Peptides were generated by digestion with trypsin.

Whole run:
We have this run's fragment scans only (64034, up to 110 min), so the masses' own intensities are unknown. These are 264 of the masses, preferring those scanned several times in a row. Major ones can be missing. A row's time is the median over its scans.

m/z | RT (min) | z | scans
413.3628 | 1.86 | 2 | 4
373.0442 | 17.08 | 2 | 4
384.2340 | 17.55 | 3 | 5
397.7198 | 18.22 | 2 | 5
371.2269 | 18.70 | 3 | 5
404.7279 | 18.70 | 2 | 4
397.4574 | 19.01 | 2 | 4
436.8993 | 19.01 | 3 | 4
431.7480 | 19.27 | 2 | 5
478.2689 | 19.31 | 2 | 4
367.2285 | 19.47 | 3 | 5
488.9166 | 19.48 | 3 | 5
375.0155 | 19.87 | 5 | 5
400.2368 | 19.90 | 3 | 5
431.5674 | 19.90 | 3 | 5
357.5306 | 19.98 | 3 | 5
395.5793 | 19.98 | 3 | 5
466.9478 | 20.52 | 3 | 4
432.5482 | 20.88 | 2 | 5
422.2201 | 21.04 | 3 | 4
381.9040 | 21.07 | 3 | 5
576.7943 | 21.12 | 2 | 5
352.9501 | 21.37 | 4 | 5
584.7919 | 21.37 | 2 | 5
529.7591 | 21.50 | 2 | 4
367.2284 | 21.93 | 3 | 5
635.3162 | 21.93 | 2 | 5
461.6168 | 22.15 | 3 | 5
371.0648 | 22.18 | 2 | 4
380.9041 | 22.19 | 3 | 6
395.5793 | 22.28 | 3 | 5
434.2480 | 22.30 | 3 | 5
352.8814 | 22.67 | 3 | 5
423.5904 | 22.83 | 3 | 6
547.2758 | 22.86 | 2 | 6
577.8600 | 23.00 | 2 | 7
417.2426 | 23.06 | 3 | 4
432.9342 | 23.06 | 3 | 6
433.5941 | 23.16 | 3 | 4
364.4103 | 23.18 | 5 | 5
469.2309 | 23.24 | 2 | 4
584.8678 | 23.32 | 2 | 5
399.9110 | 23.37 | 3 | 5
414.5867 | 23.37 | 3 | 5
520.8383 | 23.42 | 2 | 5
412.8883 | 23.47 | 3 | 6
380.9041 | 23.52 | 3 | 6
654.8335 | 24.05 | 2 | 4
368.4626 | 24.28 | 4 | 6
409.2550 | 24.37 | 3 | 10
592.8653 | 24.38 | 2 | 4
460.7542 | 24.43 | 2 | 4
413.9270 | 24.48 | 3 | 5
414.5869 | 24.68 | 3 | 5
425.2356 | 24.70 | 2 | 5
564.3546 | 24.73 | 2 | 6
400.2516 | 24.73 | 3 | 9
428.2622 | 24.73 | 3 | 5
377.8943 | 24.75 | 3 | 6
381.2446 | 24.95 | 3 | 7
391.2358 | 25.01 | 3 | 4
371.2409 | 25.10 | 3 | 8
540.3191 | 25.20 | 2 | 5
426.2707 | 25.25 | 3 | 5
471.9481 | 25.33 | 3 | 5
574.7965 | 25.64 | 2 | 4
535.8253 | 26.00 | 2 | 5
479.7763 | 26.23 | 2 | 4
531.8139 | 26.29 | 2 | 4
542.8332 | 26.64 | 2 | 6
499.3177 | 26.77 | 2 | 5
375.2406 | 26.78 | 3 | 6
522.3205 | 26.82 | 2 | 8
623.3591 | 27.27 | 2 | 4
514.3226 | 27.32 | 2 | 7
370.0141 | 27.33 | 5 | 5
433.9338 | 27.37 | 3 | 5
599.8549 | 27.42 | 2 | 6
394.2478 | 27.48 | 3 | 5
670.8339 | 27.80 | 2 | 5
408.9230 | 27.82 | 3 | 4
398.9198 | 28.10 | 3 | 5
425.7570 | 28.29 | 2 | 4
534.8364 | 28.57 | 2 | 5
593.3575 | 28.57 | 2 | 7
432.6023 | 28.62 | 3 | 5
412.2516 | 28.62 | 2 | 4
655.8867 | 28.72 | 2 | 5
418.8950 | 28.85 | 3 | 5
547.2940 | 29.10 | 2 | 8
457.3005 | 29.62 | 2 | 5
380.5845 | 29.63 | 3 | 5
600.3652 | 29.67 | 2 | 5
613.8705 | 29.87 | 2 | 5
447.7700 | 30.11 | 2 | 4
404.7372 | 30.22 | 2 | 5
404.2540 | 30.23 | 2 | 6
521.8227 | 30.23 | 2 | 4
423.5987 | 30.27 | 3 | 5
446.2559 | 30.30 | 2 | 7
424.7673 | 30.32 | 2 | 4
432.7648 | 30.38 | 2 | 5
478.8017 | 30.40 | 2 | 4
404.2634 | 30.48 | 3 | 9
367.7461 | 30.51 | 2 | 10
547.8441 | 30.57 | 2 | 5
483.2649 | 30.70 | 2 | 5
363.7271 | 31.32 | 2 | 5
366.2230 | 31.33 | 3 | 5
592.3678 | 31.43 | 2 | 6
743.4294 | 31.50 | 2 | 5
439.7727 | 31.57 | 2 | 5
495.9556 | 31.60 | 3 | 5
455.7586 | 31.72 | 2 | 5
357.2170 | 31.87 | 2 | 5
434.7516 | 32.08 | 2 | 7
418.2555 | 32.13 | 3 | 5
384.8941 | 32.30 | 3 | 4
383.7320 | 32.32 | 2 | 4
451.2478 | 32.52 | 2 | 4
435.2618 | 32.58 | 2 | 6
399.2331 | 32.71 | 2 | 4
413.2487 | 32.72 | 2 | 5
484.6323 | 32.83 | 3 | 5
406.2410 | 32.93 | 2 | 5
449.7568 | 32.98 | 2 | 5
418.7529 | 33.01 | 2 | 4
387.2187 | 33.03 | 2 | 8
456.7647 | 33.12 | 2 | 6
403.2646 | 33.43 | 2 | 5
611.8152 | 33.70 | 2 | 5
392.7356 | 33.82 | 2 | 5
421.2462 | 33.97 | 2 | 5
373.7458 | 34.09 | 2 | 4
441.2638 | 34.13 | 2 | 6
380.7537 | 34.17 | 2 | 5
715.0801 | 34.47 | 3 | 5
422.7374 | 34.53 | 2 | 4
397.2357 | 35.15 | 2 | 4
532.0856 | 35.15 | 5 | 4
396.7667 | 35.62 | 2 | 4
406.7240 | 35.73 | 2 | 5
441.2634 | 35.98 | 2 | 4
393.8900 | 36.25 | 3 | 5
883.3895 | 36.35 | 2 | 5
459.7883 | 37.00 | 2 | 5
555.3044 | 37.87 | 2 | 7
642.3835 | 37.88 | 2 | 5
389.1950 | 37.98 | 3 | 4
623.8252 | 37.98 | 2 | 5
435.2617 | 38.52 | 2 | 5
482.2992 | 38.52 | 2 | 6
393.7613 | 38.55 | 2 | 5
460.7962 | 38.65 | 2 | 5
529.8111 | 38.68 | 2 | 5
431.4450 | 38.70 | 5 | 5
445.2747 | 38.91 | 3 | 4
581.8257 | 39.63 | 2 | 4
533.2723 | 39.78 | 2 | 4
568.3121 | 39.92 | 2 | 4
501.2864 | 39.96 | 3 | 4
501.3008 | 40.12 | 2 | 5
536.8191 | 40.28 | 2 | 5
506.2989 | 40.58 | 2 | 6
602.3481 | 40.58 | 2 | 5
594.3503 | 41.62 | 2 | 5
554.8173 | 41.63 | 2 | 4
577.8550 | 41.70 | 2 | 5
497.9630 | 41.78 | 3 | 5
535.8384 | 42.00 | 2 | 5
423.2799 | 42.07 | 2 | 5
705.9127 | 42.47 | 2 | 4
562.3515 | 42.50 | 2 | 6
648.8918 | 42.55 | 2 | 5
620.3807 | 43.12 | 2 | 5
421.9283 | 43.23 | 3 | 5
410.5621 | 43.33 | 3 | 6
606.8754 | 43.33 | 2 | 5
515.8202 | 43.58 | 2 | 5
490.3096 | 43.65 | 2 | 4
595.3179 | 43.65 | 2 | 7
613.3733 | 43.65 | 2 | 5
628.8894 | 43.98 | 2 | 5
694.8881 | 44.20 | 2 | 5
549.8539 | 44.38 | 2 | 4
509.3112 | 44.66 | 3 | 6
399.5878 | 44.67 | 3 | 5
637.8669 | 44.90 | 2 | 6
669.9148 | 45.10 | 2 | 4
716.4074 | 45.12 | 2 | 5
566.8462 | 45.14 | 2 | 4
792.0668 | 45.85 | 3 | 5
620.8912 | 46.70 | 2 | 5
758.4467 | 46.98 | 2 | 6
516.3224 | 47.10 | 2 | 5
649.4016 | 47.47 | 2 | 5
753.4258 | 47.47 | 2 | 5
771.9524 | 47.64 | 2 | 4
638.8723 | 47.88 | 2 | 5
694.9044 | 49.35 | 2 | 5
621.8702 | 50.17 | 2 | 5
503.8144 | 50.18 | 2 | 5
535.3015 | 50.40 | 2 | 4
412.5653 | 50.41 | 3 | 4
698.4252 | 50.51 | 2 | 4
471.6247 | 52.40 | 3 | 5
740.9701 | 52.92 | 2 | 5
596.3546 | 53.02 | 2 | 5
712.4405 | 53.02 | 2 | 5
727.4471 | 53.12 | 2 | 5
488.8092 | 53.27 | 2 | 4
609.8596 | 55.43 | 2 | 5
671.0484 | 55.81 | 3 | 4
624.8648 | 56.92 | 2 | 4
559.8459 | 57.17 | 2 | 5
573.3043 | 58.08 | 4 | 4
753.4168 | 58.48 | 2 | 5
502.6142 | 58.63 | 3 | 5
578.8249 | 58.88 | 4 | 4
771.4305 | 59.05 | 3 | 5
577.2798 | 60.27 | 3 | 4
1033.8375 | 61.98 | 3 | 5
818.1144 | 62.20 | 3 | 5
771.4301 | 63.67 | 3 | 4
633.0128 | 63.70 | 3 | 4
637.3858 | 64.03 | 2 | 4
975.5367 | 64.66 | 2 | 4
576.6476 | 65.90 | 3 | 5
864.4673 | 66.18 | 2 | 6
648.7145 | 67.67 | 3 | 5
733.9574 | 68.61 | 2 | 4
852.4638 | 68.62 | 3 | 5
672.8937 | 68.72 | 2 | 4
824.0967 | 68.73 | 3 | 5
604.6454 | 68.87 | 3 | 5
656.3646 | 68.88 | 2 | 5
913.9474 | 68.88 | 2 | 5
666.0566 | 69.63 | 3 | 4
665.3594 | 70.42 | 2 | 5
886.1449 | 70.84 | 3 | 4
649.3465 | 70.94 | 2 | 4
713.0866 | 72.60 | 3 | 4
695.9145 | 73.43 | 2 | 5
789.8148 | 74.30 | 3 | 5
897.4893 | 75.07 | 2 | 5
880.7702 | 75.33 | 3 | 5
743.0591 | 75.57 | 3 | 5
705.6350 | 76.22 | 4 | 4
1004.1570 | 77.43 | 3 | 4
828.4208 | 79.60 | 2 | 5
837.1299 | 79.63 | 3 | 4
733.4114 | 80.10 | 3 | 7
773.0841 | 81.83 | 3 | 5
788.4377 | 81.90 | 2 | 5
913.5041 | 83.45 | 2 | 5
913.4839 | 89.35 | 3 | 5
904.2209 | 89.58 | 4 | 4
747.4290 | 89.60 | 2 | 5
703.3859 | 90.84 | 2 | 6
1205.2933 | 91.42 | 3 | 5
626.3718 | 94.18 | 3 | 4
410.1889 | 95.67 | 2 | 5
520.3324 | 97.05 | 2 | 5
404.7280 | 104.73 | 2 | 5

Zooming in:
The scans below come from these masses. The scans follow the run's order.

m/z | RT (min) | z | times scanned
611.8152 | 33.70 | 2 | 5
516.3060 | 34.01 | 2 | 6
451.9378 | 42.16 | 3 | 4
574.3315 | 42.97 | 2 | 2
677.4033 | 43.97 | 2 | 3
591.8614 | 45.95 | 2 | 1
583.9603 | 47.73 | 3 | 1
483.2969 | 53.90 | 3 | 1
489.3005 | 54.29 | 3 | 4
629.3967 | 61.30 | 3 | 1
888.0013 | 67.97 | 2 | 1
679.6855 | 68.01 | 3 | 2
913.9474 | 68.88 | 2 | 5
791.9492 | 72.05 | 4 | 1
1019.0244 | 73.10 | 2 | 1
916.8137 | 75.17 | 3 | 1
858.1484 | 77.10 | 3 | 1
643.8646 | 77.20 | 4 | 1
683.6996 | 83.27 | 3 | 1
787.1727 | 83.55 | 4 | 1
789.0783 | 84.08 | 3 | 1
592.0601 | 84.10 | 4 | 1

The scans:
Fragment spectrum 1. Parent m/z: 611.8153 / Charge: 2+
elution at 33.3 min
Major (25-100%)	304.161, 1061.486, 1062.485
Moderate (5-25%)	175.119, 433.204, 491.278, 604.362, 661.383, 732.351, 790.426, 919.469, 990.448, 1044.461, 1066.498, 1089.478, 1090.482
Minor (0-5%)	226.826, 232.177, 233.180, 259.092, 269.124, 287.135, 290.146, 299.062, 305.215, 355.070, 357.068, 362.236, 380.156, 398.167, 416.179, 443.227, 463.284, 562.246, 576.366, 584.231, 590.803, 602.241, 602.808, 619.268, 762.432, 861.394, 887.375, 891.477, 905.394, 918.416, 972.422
Putative peptide: [TMTpro]-GEIGEEER (prob. 99%)
Marked peaks:
- y2+, 304.161
- y1+, 175.119
- b5+, 790.426
- b6+, 919.469
- y6+, 732.351
- b2+, 491.278
- y3+, 433.204
- b3+, 604.362
- b4+, 661.383
- y5+, 619.268
- a5+, 762.432
- a6+, 891.477
- y2-NH3+, 287.135
- a2+, 463.284
- b1+, 362.236
- p-H2O++, 602.808
- a3+, 576.366
- y7+, 861.394
- y5-NH3+, 602.241
- tag ion, 305.215
- y3-NH3+, 416.179
- y4+, 562.246

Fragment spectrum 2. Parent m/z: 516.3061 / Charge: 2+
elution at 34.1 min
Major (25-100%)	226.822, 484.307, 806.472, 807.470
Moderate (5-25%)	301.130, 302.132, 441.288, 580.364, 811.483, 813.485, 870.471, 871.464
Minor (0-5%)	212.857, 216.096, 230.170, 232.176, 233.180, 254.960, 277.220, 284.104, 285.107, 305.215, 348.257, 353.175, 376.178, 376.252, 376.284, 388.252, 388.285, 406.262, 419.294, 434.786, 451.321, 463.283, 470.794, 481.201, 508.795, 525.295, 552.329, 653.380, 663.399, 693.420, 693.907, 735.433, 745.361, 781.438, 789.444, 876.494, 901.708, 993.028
Putative peptide: none found

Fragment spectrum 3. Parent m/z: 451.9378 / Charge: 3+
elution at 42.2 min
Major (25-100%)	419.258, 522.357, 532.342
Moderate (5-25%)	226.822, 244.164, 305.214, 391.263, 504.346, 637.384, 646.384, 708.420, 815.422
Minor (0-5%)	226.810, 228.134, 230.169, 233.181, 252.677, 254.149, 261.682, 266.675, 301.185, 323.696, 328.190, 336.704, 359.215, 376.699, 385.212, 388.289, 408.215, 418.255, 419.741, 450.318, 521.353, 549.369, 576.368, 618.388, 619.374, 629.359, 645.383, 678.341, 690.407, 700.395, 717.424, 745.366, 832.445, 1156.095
Putative peptide: [TMTpro]-NINADAK[TMTpro] (prob. 99%)
Marked peaks:
- b1+, 419.258
- b2+, 532.342
- y2+, 522.357
- b3+, 646.384
- y3+, 637.384
- a2+, 504.346
- tag ion, 305.214
- a1+, 391.263
- y4+, 708.420
- b5-NH3+, 815.422
- b5+, 832.445
- a3+, 618.388
- y3-H2O+, 619.374
- int(IN), 228.134
- y2++, 261.682
- b4-NH3+, 700.395
- b4+, 717.424
- y4-H2O+, 690.407
- b3-NH3+, 629.359

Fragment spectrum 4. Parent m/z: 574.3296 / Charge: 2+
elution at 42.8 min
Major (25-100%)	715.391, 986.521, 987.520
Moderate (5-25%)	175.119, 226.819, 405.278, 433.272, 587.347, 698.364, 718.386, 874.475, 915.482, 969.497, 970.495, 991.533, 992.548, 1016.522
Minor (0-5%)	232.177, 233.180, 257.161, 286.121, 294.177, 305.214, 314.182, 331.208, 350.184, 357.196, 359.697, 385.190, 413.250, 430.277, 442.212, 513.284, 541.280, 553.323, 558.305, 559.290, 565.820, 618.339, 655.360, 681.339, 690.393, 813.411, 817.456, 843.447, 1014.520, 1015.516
Putative peptide: [TMTpro]-QPGMVGVR (prob. 99%)
Marked peaks:
- y7+, 715.391
- b1+, 433.272
- y1+, 175.119
- b4+, 718.386
- b3+, 587.347
- y7-NH3+, 698.364
- b6+, 874.475
- a1+, 405.278
- int(PGMV), 385.190
- int(PGMVGV), 541.280
- int(PGM), 286.121
- int(PGMVG), 442.212
- y3-NH3+, 314.182
- b5+, 817.456
- y4-NH3+, 413.250
- tag ion, 305.214
- a4+, 690.393
- y4+, 430.277
- y3+, 331.208
- p-NH3++, 565.820
- y2-NH3+, 257.161
- y6+, 618.339

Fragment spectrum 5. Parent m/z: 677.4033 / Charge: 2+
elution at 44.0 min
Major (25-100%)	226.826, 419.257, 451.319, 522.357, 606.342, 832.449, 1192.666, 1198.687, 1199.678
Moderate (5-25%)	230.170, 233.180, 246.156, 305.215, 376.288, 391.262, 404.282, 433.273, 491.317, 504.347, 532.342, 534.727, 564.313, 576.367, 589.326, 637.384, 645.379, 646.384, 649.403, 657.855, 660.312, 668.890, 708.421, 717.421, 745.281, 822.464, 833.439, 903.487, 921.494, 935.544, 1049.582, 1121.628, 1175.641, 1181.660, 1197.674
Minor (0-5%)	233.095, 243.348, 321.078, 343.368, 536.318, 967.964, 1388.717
The same neutral mass as scan 3, at another charge, but 2 min later. The peaks in common include scan 3's b1+, b2+, b3+, b4+, b5+, y2+, y3+ and y4+.
Putative peptide: [TMTpro]-NINADAK[TMTpro] (prob. 99%)
Marked peaks:
- b5+, 832.449
- y1+, 451.319
- y2+, 522.357
- b1+, 419.257
- tag ion, 305.215
- b2+, 532.342
- y3+, 637.384
- b3+, 646.384
- y5+, 822.464
- b4+, 717.421
- y4+, 708.421
- y6+, 935.544
- b6+, 903.487
- a2+, 504.347
- a1+, 391.262
- p-NH3++, 668.890

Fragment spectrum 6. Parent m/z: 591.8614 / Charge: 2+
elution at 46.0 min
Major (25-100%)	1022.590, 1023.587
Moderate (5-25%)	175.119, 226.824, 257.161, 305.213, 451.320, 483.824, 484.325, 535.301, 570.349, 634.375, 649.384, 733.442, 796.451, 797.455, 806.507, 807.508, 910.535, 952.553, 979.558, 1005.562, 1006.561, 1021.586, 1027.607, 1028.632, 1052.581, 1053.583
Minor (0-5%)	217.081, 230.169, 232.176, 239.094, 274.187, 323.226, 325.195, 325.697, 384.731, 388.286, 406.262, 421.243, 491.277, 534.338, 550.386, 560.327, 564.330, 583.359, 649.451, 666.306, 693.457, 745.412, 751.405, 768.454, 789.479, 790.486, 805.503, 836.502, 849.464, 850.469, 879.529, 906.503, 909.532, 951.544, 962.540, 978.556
Putative peptide: TDK[TMTpro]FIVR (prob. 50%)
Marked peaks:
- y1+, 175.119
- b4+ 13C, 797.455
- b4+, 796.451
- b3+, 649.384
- y5++, 483.824
- tag ion, 305.213
- y2-NH3+, 257.161
- y2+, 274.187
- y4+, 534.338
- b5+, 909.532
- a4+, 768.454
- b2+, 217.081

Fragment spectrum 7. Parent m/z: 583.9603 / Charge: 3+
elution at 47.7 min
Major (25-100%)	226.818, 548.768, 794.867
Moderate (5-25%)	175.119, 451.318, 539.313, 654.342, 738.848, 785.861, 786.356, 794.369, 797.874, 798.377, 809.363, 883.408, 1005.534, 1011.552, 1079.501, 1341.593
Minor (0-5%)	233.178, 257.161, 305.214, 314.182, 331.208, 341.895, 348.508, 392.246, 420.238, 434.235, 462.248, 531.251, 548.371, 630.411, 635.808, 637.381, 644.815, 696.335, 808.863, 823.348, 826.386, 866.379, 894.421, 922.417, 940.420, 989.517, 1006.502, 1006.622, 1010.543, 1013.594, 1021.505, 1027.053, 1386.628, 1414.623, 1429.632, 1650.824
Putative peptide: [TMTpro]-SFDGRGNYSMGVR (prob. 99%)
Marked peaks:
- y10++, 548.768
- b3+, 654.342
- y8+, 883.408
- y1+, 175.119
- b11++, 738.848
- y7-NH3+, 809.363
- y10-NH3+, 1079.501
- b2+, 539.313
- y12-NH3+, 1341.593
- b9++, 644.815
- y3+, 331.208
- y4+, 462.248
- b1+, 392.246
- tag ion, 305.214
- y7+, 826.386
- y3-NH3+, 314.182
- y8-NH3+, 866.379
- y2-NH3+, 257.161
- b9-H2O++, 635.808
- b5++, 434.235
- b7-NH3+, 1021.505

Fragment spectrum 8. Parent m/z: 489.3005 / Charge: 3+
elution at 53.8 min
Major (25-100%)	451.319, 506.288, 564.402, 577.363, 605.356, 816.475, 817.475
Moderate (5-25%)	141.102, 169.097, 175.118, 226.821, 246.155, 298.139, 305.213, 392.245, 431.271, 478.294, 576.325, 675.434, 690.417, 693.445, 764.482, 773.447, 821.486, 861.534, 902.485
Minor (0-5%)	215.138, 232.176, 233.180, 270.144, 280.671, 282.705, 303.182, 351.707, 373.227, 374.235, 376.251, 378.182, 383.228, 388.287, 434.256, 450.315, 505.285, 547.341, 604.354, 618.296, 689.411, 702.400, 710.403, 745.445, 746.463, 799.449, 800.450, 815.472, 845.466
Putative peptide: [TMTpro]-SNVPAELK[TMTpro] (prob. 99%)
Marked peaks:
- b2+, 506.288
- b3+, 605.356
- y1+, 451.319
- a3+, 577.363
- y2+, 564.402
- y3+, 693.445
- int(PAE), 298.139
- y4+, 764.482
- int(PA), 169.097
- int(PA-CO), 141.102
- b1+, 392.245
- y5+, 861.534
- a2+, 478.294
- b6+, 902.485
- tag ion, 305.213
- y3-H2O+, 675.434
- b5+, 773.447
- y5++, 431.271
- y2++, 282.705
- y4-NH3++, 374.235

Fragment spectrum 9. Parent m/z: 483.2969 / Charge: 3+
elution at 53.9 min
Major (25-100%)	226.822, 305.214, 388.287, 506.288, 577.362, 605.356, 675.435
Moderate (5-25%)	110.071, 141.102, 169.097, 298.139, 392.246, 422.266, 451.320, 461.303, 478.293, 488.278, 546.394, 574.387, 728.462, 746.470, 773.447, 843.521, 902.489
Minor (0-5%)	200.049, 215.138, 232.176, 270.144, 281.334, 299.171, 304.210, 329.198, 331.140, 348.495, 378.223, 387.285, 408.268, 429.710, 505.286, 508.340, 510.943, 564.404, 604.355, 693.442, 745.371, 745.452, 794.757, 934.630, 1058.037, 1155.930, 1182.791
Against scan 8, the neutral mass is about 18.01 Da lighter. Recurring here: that scan's b1+, b2+, b3+, b5+, y1+ and y2+. Moved by the same mass, divided by the ion's charge: scan 8's y3+ to 675.435, y4+ to 746.470, y5+ to 843.521, y5++ to 422.266.
Putative peptide: [TMTpro]-SNVPAE[Dehydrated]LK[TMTpro] (prob. 60%)
Marked peaks:
- b2+, 506.288
- b3+, 605.356
- tag ion, 305.214
- a3+, 577.362
- y3+, 675.435
- y1+, 451.320
- y4+, 746.470
- int(PA), 169.097
- b1+, 392.246
- a2+, 478.293
- int(PA-CO), 141.102
- y5++, 422.266
- b2-H2O+, 488.278
- y5+, 843.521
- y2-H2O+, 546.394
- y4-H2O+, 728.462
- b5+, 773.447
- a5+, 745.452
- y2+, 564.404

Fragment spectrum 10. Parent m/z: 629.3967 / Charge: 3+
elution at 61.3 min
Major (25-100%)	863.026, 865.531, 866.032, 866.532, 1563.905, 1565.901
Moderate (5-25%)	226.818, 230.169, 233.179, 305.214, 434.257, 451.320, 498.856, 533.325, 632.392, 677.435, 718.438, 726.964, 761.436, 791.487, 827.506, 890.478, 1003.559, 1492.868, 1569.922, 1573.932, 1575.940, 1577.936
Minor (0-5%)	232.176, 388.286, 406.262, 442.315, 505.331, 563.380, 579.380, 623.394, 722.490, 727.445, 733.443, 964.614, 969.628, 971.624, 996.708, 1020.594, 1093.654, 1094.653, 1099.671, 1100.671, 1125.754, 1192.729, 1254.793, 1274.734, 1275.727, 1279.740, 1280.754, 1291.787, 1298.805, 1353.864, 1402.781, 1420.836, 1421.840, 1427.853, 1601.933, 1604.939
Putative peptide: [TMTpro]-EVVEELK[TMTpro]K[TMTpro] (prob. 99%)
Marked peaks:
- y1+, 451.320
- b1+, 434.257
- b2+, 533.325
- b5+, 890.478
- b3+, 632.392
- b4+, 761.436
- y7++, 726.964
- b7++, 718.438
- tag ion, 305.214
- b6+, 1003.559
- y6++, 677.435
- y3++, 498.856
- y5+, 1254.793
- y4++, 563.380
- p-H2O+++, 623.394
- a1+, 406.262
- y6+, 1353.864
- y4+, 1125.754
- y3+, 996.708
- y2++, 442.315
- a2+, 505.331
- a4+, 733.443

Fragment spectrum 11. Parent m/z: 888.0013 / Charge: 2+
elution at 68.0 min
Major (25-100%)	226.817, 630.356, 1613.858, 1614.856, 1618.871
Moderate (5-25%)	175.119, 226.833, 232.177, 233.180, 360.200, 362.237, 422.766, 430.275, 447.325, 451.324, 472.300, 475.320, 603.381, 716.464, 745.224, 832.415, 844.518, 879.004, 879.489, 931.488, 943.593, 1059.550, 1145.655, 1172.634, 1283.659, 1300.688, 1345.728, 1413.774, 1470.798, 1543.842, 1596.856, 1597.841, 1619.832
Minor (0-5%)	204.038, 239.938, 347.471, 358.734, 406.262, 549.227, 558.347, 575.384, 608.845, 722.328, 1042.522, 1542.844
Putative peptide: [TMTpro]-GIQLQVSDAELAAR (prob. 99%)
Marked peaks:
- y6+, 630.356
- y1+, 175.119
- y4+, 430.275
- b5+, 844.518
- y12+, 1300.688
- b3+, 603.381
- b4+, 716.464
- b2+, 475.320
- b1+, 362.237
- y10+, 1059.550
- y11+, 1172.634
- y9+, 931.488
- b8+, 1145.655
- y8+, 832.415
- b6+, 943.593
- p-NH3++, 879.489
- a2+, 447.325
- p-H2O++, 879.004
- y12-NH3+, 1283.659
- b10+, 1345.728
- y13+, 1413.774
- y10-NH3+, 1042.522
- a3+, 575.384

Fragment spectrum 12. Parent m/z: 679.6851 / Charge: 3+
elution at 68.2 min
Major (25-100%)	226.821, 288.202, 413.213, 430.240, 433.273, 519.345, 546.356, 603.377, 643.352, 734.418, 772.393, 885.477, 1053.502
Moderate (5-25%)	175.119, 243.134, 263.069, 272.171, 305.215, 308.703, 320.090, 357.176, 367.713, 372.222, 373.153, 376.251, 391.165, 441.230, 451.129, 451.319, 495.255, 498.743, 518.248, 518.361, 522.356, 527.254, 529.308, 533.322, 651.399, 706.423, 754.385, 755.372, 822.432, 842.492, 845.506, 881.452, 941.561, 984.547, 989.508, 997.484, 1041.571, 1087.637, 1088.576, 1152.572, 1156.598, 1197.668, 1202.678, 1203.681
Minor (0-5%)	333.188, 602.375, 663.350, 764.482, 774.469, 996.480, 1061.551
Putative peptide: [TMTpro]-AGLGMM[Oxidation]DGVLENVPSAR (prob. 99%)
Marked peaks:
- b4+, 603.377
- y4+, 430.240
- b5+, 734.418
- y8+, 885.477
- y7+, 772.393
- y6+, 643.352
- b3+, 546.356
- y4-NH3+, 413.213
- b8+, 1053.502
- b2+, 433.273
- y5+, 529.308
- int(M[Oxidation]D), 263.069
- b1+, 376.251
- y1+, 175.119
- int(M[Oxidation]DG), 320.090
- y10+, 1041.571
- a3+, 518.361
- a5+, 706.423
- b9+, 1152.572
- y11+, 1156.598
- int(GMM[Oxidation]D), 451.129
- int(LE), 243.134
- y9+, 984.547
- b8-CH4SO+, 989.508
- int(LEN), 357.176
- b9-CH4SO+, 1088.576
- b6+, 881.452
- y7-NH3+, 755.372
- tag ion, 305.215
- b7+ 13C, 997.484
- y7-H2O+, 754.385
- y3+, 333.188
- b7+, 996.480
Apparently also in the isolation window: [TMTpro]-TLPPEVM[Oxidation]ANIEAK[TMTpro], charge 3, m/z 679.72; its peaks: y1+ 451.319, b2+ 519.345, y2+ 522.356, y3+ 651.399, y4+ 764.482, b5+ 842.492, b6+ 941.561

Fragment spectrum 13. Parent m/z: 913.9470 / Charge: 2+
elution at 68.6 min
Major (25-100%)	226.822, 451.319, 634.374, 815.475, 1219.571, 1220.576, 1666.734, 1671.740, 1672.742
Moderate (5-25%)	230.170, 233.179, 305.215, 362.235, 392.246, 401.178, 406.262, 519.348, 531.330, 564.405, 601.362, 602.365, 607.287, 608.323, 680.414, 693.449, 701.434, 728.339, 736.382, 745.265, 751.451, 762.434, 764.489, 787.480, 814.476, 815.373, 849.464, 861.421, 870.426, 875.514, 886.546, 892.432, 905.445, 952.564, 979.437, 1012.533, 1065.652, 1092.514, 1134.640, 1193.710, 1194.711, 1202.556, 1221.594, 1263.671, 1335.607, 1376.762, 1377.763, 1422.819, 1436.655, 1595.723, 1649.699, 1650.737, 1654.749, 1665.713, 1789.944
Putative peptide: [TMTpro]-STDQIYSYFNER (prob. 90%)
Marked peaks:
- y9+, 1219.571
- b3+, 608.323
- b4+, 736.382
- tag ion, 305.215
- b5+, 849.464
- b1+, 392.246
- p-NH3++, 905.445
- y6+, 815.373
- y3-NH3+, 401.178
- y9-NH3+, 1202.556
- b6+, 1012.533
- y5+, 728.339
Apparently also in the isolation window: [TMTpro]-TIDQLSTAELK[TMTpro], charge 2, m/z 914.04; its peaks: y1+ 451.319, b2+ 519.348, y2+ 564.405, b3+ 634.374, y3+ 693.449, b4+ 762.434, y4+ 764.489, b5+ 875.514, y6+ 952.564, y7+ 1065.652, b8+ 1134.640, y8+ 1193.710, b9+ 1263.671, b10+ 1376.762

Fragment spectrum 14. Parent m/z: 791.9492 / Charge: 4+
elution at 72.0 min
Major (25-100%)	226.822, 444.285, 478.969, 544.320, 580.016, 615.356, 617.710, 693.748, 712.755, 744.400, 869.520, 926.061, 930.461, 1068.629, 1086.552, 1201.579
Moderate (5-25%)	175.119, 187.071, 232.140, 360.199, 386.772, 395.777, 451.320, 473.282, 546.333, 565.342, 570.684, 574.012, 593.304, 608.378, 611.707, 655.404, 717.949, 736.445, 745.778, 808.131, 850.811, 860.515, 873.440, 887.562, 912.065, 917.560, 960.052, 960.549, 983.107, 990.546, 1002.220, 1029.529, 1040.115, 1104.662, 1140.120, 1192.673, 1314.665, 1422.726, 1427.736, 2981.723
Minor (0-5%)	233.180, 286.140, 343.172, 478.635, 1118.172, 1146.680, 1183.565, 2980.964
Putative peptide: [TMTpro]-RVVIN[Deamidated]K[TMTpro]DTTTIIDGVGEEAAIQGR (prob. 99%)
Marked peaks:
- y9+, 930.461
- b14+++, 712.755
- b13+++, 693.748
- b11+++, 617.710
- b5++, 444.285
- y6+, 615.356
- y11+, 1086.552
- y7+, 744.400
- b10+++, 580.016
- y12+, 1201.579
- b11++, 926.061
- b7+++, 478.969
- b14++, 1068.629
- y5+, 544.320
- b10++, 869.520
- b12+++, 655.404
- b15+++, 745.778
- y8+, 873.440
- y3+, 360.199
- b10-H2O++, 860.515
- b7++, 717.949
- b5+, 887.562
- y4+, 473.282
- y13+, 1314.665
- b13++, 1040.115
- b18+++, 850.811
- y10+, 1029.529
- b9+++, 546.333
- y14+, 1427.736
- y2+, 232.140
- int(GE), 187.071
- y1+, 175.119
- b4++, 386.772
- int(IDG), 286.140
- y3-NH3+, 343.172
- b15++, 1118.172
- b16++, 1146.680
- y12-H2O+, 1183.565

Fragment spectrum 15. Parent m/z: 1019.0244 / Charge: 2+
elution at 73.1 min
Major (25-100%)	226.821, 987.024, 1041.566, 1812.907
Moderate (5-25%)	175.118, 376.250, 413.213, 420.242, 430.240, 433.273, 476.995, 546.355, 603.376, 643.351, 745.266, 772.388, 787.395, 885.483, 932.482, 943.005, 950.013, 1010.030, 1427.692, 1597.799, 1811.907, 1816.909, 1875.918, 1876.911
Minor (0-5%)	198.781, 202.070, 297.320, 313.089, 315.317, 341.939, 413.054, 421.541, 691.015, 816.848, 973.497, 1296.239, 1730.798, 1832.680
The same neutral mass as scan 12, in a different charge state, but 5 min later. A modification may sit on another residue here, which would move the fragments between the two sites. The peaks in common include that scan's b3+, b4+, y1+, y4+, y6+, y7+, y8+ and y10+.
Putative peptide: [TMTpro]-AGLGM[Oxidation]MDGVLENVPSAR (prob. 55%); [TMTpro]-AGLGMM[Oxidation]DGVLENVPSAR (prob. 45%)
The peaks do not settle the modification site.
Marked peaks for the first candidate:
- p-CH4SO++, 987.024
- y10+, 1041.566
- b3+, 546.355
- y4+, 430.240
- b1+, 376.250
- y14-CH4SO+, 1427.692
- y6+, 643.351
- b7-CH4SO+, 932.482
- b2+, 433.273
- y4-NH3+, 413.213
- y7+, 772.388
- y16-CH4SO+, 1597.799
- y8+, 885.483
- y1+, 175.118
- b4+, 603.376

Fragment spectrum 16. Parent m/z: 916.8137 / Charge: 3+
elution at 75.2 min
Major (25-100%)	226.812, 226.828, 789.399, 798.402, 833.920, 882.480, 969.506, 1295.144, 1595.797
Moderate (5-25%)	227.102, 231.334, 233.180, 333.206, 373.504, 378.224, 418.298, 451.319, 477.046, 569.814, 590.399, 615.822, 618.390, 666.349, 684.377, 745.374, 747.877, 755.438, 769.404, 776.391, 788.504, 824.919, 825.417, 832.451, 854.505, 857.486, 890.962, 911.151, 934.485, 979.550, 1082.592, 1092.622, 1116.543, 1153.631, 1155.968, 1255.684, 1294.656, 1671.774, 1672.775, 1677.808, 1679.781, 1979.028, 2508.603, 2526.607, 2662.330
Putative peptide: [TMTpro]-WRDELPETYTALSPTPLNNAR (prob. 90%)
Marked peaks:
- b10++, 798.402
- y8+, 882.480
- y9+, 969.506
- b11++, 833.920
- b10+, 1595.797
- b10-H2O++, 789.399
- b11-NH3++, 825.417
- y6+, 684.377
- y10+, 1082.592
- y11+, 1153.631
- b7++, 615.822
- b8++, 666.349
- b11-H2O++, 824.919
- b9++, 747.877
- int(PE), 227.102

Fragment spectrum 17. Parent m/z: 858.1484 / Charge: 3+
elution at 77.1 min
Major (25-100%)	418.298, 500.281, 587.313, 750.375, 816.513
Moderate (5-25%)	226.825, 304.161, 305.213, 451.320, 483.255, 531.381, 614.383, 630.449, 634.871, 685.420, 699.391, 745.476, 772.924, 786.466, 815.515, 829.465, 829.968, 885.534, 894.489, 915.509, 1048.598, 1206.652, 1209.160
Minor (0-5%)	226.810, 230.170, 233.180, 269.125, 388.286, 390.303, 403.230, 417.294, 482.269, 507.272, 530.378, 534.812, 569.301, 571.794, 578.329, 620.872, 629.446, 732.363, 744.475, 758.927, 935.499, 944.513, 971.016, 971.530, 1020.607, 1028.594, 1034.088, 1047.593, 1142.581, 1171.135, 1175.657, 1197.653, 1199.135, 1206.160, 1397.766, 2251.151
Putative peptide: [TMTpro]-SDK[TMTpro]ESLEFLETAYK[TMTpro] (prob. 99%)
Marked peaks:
- b7++, 699.391
- y1+, 451.320
- y2+, 614.383
- b8++, 772.924
- y4+, 786.466
- b9++ 13C, 829.968
- y3+, 685.420
- y5+, 915.509
- b9++, 829.465
- b6++, 634.871
- tag ion, 305.213
- b2+, 507.272
- b4++, 534.812
- b11-H2O++, 935.499
- b11++, 944.513
- b5++, 578.329
- y6+, 1028.594
- y7+, 1175.657
- b7+, 1397.766
- b12-H2O++, 971.016

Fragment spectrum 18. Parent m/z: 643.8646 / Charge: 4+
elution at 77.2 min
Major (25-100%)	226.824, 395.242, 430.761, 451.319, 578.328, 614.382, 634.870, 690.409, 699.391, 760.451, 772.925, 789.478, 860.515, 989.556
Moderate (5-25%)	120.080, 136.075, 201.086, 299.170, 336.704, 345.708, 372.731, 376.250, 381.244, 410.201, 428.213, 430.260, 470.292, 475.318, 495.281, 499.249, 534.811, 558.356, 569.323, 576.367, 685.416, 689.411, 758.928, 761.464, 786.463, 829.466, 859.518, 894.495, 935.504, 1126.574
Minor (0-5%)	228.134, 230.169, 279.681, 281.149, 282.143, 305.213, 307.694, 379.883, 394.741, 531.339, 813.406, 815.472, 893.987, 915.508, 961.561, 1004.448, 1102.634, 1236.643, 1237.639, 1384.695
Same neutral mass as scan 17, in a different charge state and at about the same time. The peaks in common include scan 17's b7++, b8++, b9++, y1+, y2+, y3+, y4+ and y5+.
Putative peptide: [TMTpro]-SDK[TMTpro]ESLEFLETAYK[TMTpro] (prob. 99%)
Marked peaks:
- b7++, 699.391
- b8++, 772.925
- y2+, 614.382
- y1+, 451.319
- b6++, 634.870
- b5++, 578.328
- immonium F, 120.080
- b5-H2O++, 569.323
- y3+, 685.416
- b4++, 534.811
- b9++, 829.466
- immonium Y, 136.075
- b3++, 470.292
- b10++ 13C, 894.495
- y4+, 786.463
- b11-H2O++, 935.504
- b10++, 893.987
- tag ion, 305.213
- y2++, 307.694
- y5+, 915.508

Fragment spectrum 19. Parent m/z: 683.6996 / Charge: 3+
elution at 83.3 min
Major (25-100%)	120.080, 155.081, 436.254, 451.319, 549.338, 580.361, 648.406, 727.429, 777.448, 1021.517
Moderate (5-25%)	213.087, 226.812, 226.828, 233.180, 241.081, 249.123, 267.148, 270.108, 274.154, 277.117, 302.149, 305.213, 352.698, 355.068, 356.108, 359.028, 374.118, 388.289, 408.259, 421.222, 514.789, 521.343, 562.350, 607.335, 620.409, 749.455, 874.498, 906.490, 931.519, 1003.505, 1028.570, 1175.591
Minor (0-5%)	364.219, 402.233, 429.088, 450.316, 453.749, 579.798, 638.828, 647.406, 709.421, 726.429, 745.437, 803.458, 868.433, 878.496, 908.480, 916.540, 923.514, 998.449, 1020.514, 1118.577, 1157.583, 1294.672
Putative peptide: [TMTpro]-MLVEEDPGFFEK[TMTpro] (prob. 99%)
Marked peaks:
- y2+, 580.361
- b6+, 1021.517
- y3+, 727.429
- y1+, 451.319
- b3+, 648.406
- b2+, 549.338
- immonium F, 120.080
- b4+, 777.448
- b1+, 436.254
- int(PG), 155.081
- b5+, 906.490
- int(PGF), 302.149
- y6++, 514.789
- b8+, 1175.591
- y5+, 931.519
- y2-H2O+, 562.350
- tag ion, 305.213
- y4+, 874.498
- b6-H2O+, 1003.505
- int(EED-H2O), 356.108
- int(DPG), 270.108
- y6+, 1028.570
- int(EED), 374.118
- a3+, 620.409
- a1+, 408.259
- int(DP), 213.087
- int(FE-CO), 249.123
- int(FE), 277.117
- a4+, 749.455
- a2+, 521.343
- a5+, 878.496
- y3++, 364.219
- y3-H2O+, 709.421
- b7+, 1118.577
- b8-H2O+, 1157.583

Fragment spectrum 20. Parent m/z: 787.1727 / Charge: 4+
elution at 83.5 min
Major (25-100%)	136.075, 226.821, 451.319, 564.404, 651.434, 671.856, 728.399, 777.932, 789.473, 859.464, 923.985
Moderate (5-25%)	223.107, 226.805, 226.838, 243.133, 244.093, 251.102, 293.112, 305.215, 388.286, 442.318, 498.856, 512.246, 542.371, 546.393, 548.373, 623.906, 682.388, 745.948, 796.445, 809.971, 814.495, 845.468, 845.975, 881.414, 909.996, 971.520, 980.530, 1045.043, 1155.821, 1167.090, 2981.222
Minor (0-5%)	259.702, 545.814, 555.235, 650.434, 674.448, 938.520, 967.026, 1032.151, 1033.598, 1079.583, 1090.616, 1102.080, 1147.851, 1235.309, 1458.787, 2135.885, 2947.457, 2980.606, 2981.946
Putative peptide: K[TMTpro]LQDPFGHDLVYELEGGEYSLK[TMTpro] (prob. 55%); [TMTpro]-KLQDPFGHDLVYELEGGEYSLK[TMTpro] (prob. 40%)
The peaks do not settle the modification site.
Marked peaks for the first candidate:
- y1+, 451.319
- b11++, 777.932
- b13++, 923.985
- y3+, 651.434
- y2+, 564.404
- b10++, 728.399
- immonium Y, 136.075
- b9++, 671.856
- b12++, 859.464
- b4+, 789.473
- y4+, 814.495
- b14++, 980.530
- b2+, 546.393
- int(YE), 293.112
- int(QD), 244.093
- b14-H2O++, 971.520
- tag ion, 305.215
- b15++, 1045.043
- int(YS), 251.102
- int(EL), 243.133
- int(YS-CO), 223.107
- b3+, 674.448
- b7+, 1090.616
- b7++, 545.814
- b6+, 1033.598

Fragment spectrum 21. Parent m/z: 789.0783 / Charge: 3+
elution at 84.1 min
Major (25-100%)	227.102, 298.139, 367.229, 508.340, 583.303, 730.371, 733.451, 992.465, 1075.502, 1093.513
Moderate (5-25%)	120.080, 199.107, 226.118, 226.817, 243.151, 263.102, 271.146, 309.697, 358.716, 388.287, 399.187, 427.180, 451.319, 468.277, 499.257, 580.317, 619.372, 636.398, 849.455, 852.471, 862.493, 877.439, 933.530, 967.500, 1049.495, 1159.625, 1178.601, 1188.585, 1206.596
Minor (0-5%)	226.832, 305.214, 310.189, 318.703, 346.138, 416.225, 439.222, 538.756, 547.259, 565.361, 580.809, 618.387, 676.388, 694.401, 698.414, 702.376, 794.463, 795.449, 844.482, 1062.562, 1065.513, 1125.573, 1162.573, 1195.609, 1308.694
Putative peptide: [TMTpro]-YDFFDTLPEAEPQGK[TMTpro] (prob. 99%)
Marked peaks:
- y4+, 733.451
- y2+, 508.340
- b3+, 730.371
- y4++, 367.229
- b5+, 992.465
- int(PE), 227.102
- b2+, 583.303
- b6+, 1093.513
- int(PEA), 298.139
- b6-H2O+, 1075.502
- int(PEAE), 427.180
- b4+, 877.439
- b7+, 1206.596
- immonium F, 120.080
- y1+, 451.319
- y3+, 636.398
- b7-H2O+, 1188.585
- int(PE-CO), 199.107
- y8+, 1159.625
- y4-NH3++, 358.716
- y3-NH3+, 619.372
- b1+, 468.277
- int(PQ), 226.118
- int(DF), 263.102
- y6+, 933.530
- a7+, 1178.601
- y5+, 862.493
- y8++, 580.317
- tag ion, 305.214
- y5-H2O+, 844.482
- y3-NH3++, 310.189
- a6+, 1065.513
- y3++, 318.703
- a3+, 702.376
- y7+, 1062.562
- y3-H2O+, 618.387

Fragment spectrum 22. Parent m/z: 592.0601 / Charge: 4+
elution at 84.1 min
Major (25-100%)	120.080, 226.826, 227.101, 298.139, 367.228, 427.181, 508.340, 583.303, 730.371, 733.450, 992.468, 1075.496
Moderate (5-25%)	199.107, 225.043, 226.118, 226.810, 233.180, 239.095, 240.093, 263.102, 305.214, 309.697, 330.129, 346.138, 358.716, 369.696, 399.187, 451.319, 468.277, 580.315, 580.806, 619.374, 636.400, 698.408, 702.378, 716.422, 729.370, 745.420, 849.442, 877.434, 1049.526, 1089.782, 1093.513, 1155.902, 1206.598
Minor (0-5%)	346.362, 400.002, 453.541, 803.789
Same neutral mass as scan 21, in a different charge state and at about the same time. Shared peaks include scan 21's b6+, b7+, y1+, y2+, y3+, y4+, y4++ and y8++.
Putative peptide: [TMTpro]-YDFFDTLPEAEPQGK[TMTpro] (prob. 99%)
Marked peaks:
- y2+, 508.340
- b3+, 730.371
- y4+, 733.450
- b2+, 583.303
- immonium F, 120.080
- int(PEA), 298.139
- int(PE), 227.101
- y4++, 367.228
- int(PEAE), 427.181
- b5+, 992.468
- b6-H2O+, 1075.496
- y3-NH3+, 619.374
- b4+, 877.434
- b6+, 1093.513
- int(PQ), 226.118
- int(PE-CO), 199.107
- y1+, 451.319
- y3+, 636.400
- a3+, 702.378
- b1+, 468.277
- y8++, 580.315
- int(DF), 263.102
- tag ion, 305.214
- a4+, 849.442
- y4-NH3++, 358.716
- b7+, 1206.598
- y4-NH3+, 716.422
- int(EAE), 330.129

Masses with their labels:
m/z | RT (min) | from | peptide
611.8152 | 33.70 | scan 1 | [TMTpro]-GEIGEEER
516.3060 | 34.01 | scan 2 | no label
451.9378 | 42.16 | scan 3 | [TMTpro]-NINADAK[TMTpro]
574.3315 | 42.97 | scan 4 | [TMTpro]-QPGMVGVR
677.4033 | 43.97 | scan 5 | [TMTpro]-NINADAK[TMTpro]
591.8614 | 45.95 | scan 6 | TDK[TMTpro]FIVR (only a guess)
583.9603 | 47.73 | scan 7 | [TMTpro]-SFDGRGNYSMGVR
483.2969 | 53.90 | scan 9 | [TMTpro]-SNVPAE[Dehydrated]LK[TMTpro] (uncertain)
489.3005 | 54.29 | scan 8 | [TMTpro]-SNVPAELK[TMTpro]
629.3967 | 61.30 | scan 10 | [TMTpro]-EVVEELK[TMTpro]K[TMTpro]
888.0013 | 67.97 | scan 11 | [TMTpro]-GIQLQVSDAELAAR
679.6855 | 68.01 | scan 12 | [TMTpro]-AGLGMM[Oxidation]DGVLENVPSAR
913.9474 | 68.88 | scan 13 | [TMTpro]-STDQIYSYFNER
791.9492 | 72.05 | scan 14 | [TMTpro]-RVVIN[Deamidated]K[TMTpro]DTTTIIDGVGEEAAIQGR
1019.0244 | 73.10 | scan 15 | [TMTpro]-AGLGM[Oxidation]MDGVLENVPSAR (site uncertain)
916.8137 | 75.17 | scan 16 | [TMTpro]-WRDELPETYTALSPTPLNNAR
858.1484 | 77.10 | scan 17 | [TMTpro]-SDK[TMTpro]ESLEFLETAYK[TMTpro]
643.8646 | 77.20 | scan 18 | [TMTpro]-SDK[TMTpro]ESLEFLETAYK[TMTpro]
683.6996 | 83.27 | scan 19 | [TMTpro]-MLVEEDPGFFEK[TMTpro]
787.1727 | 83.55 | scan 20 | K[TMTpro]LQDPFGHDLVYELEGGEYSLK[TMTpro] (site uncertain)
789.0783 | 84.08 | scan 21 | [TMTpro]-YDFFDTLPEAEPQGK[TMTpro]
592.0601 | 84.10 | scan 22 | [TMTpro]-YDFFDTLPEAEPQGK[TMTpro]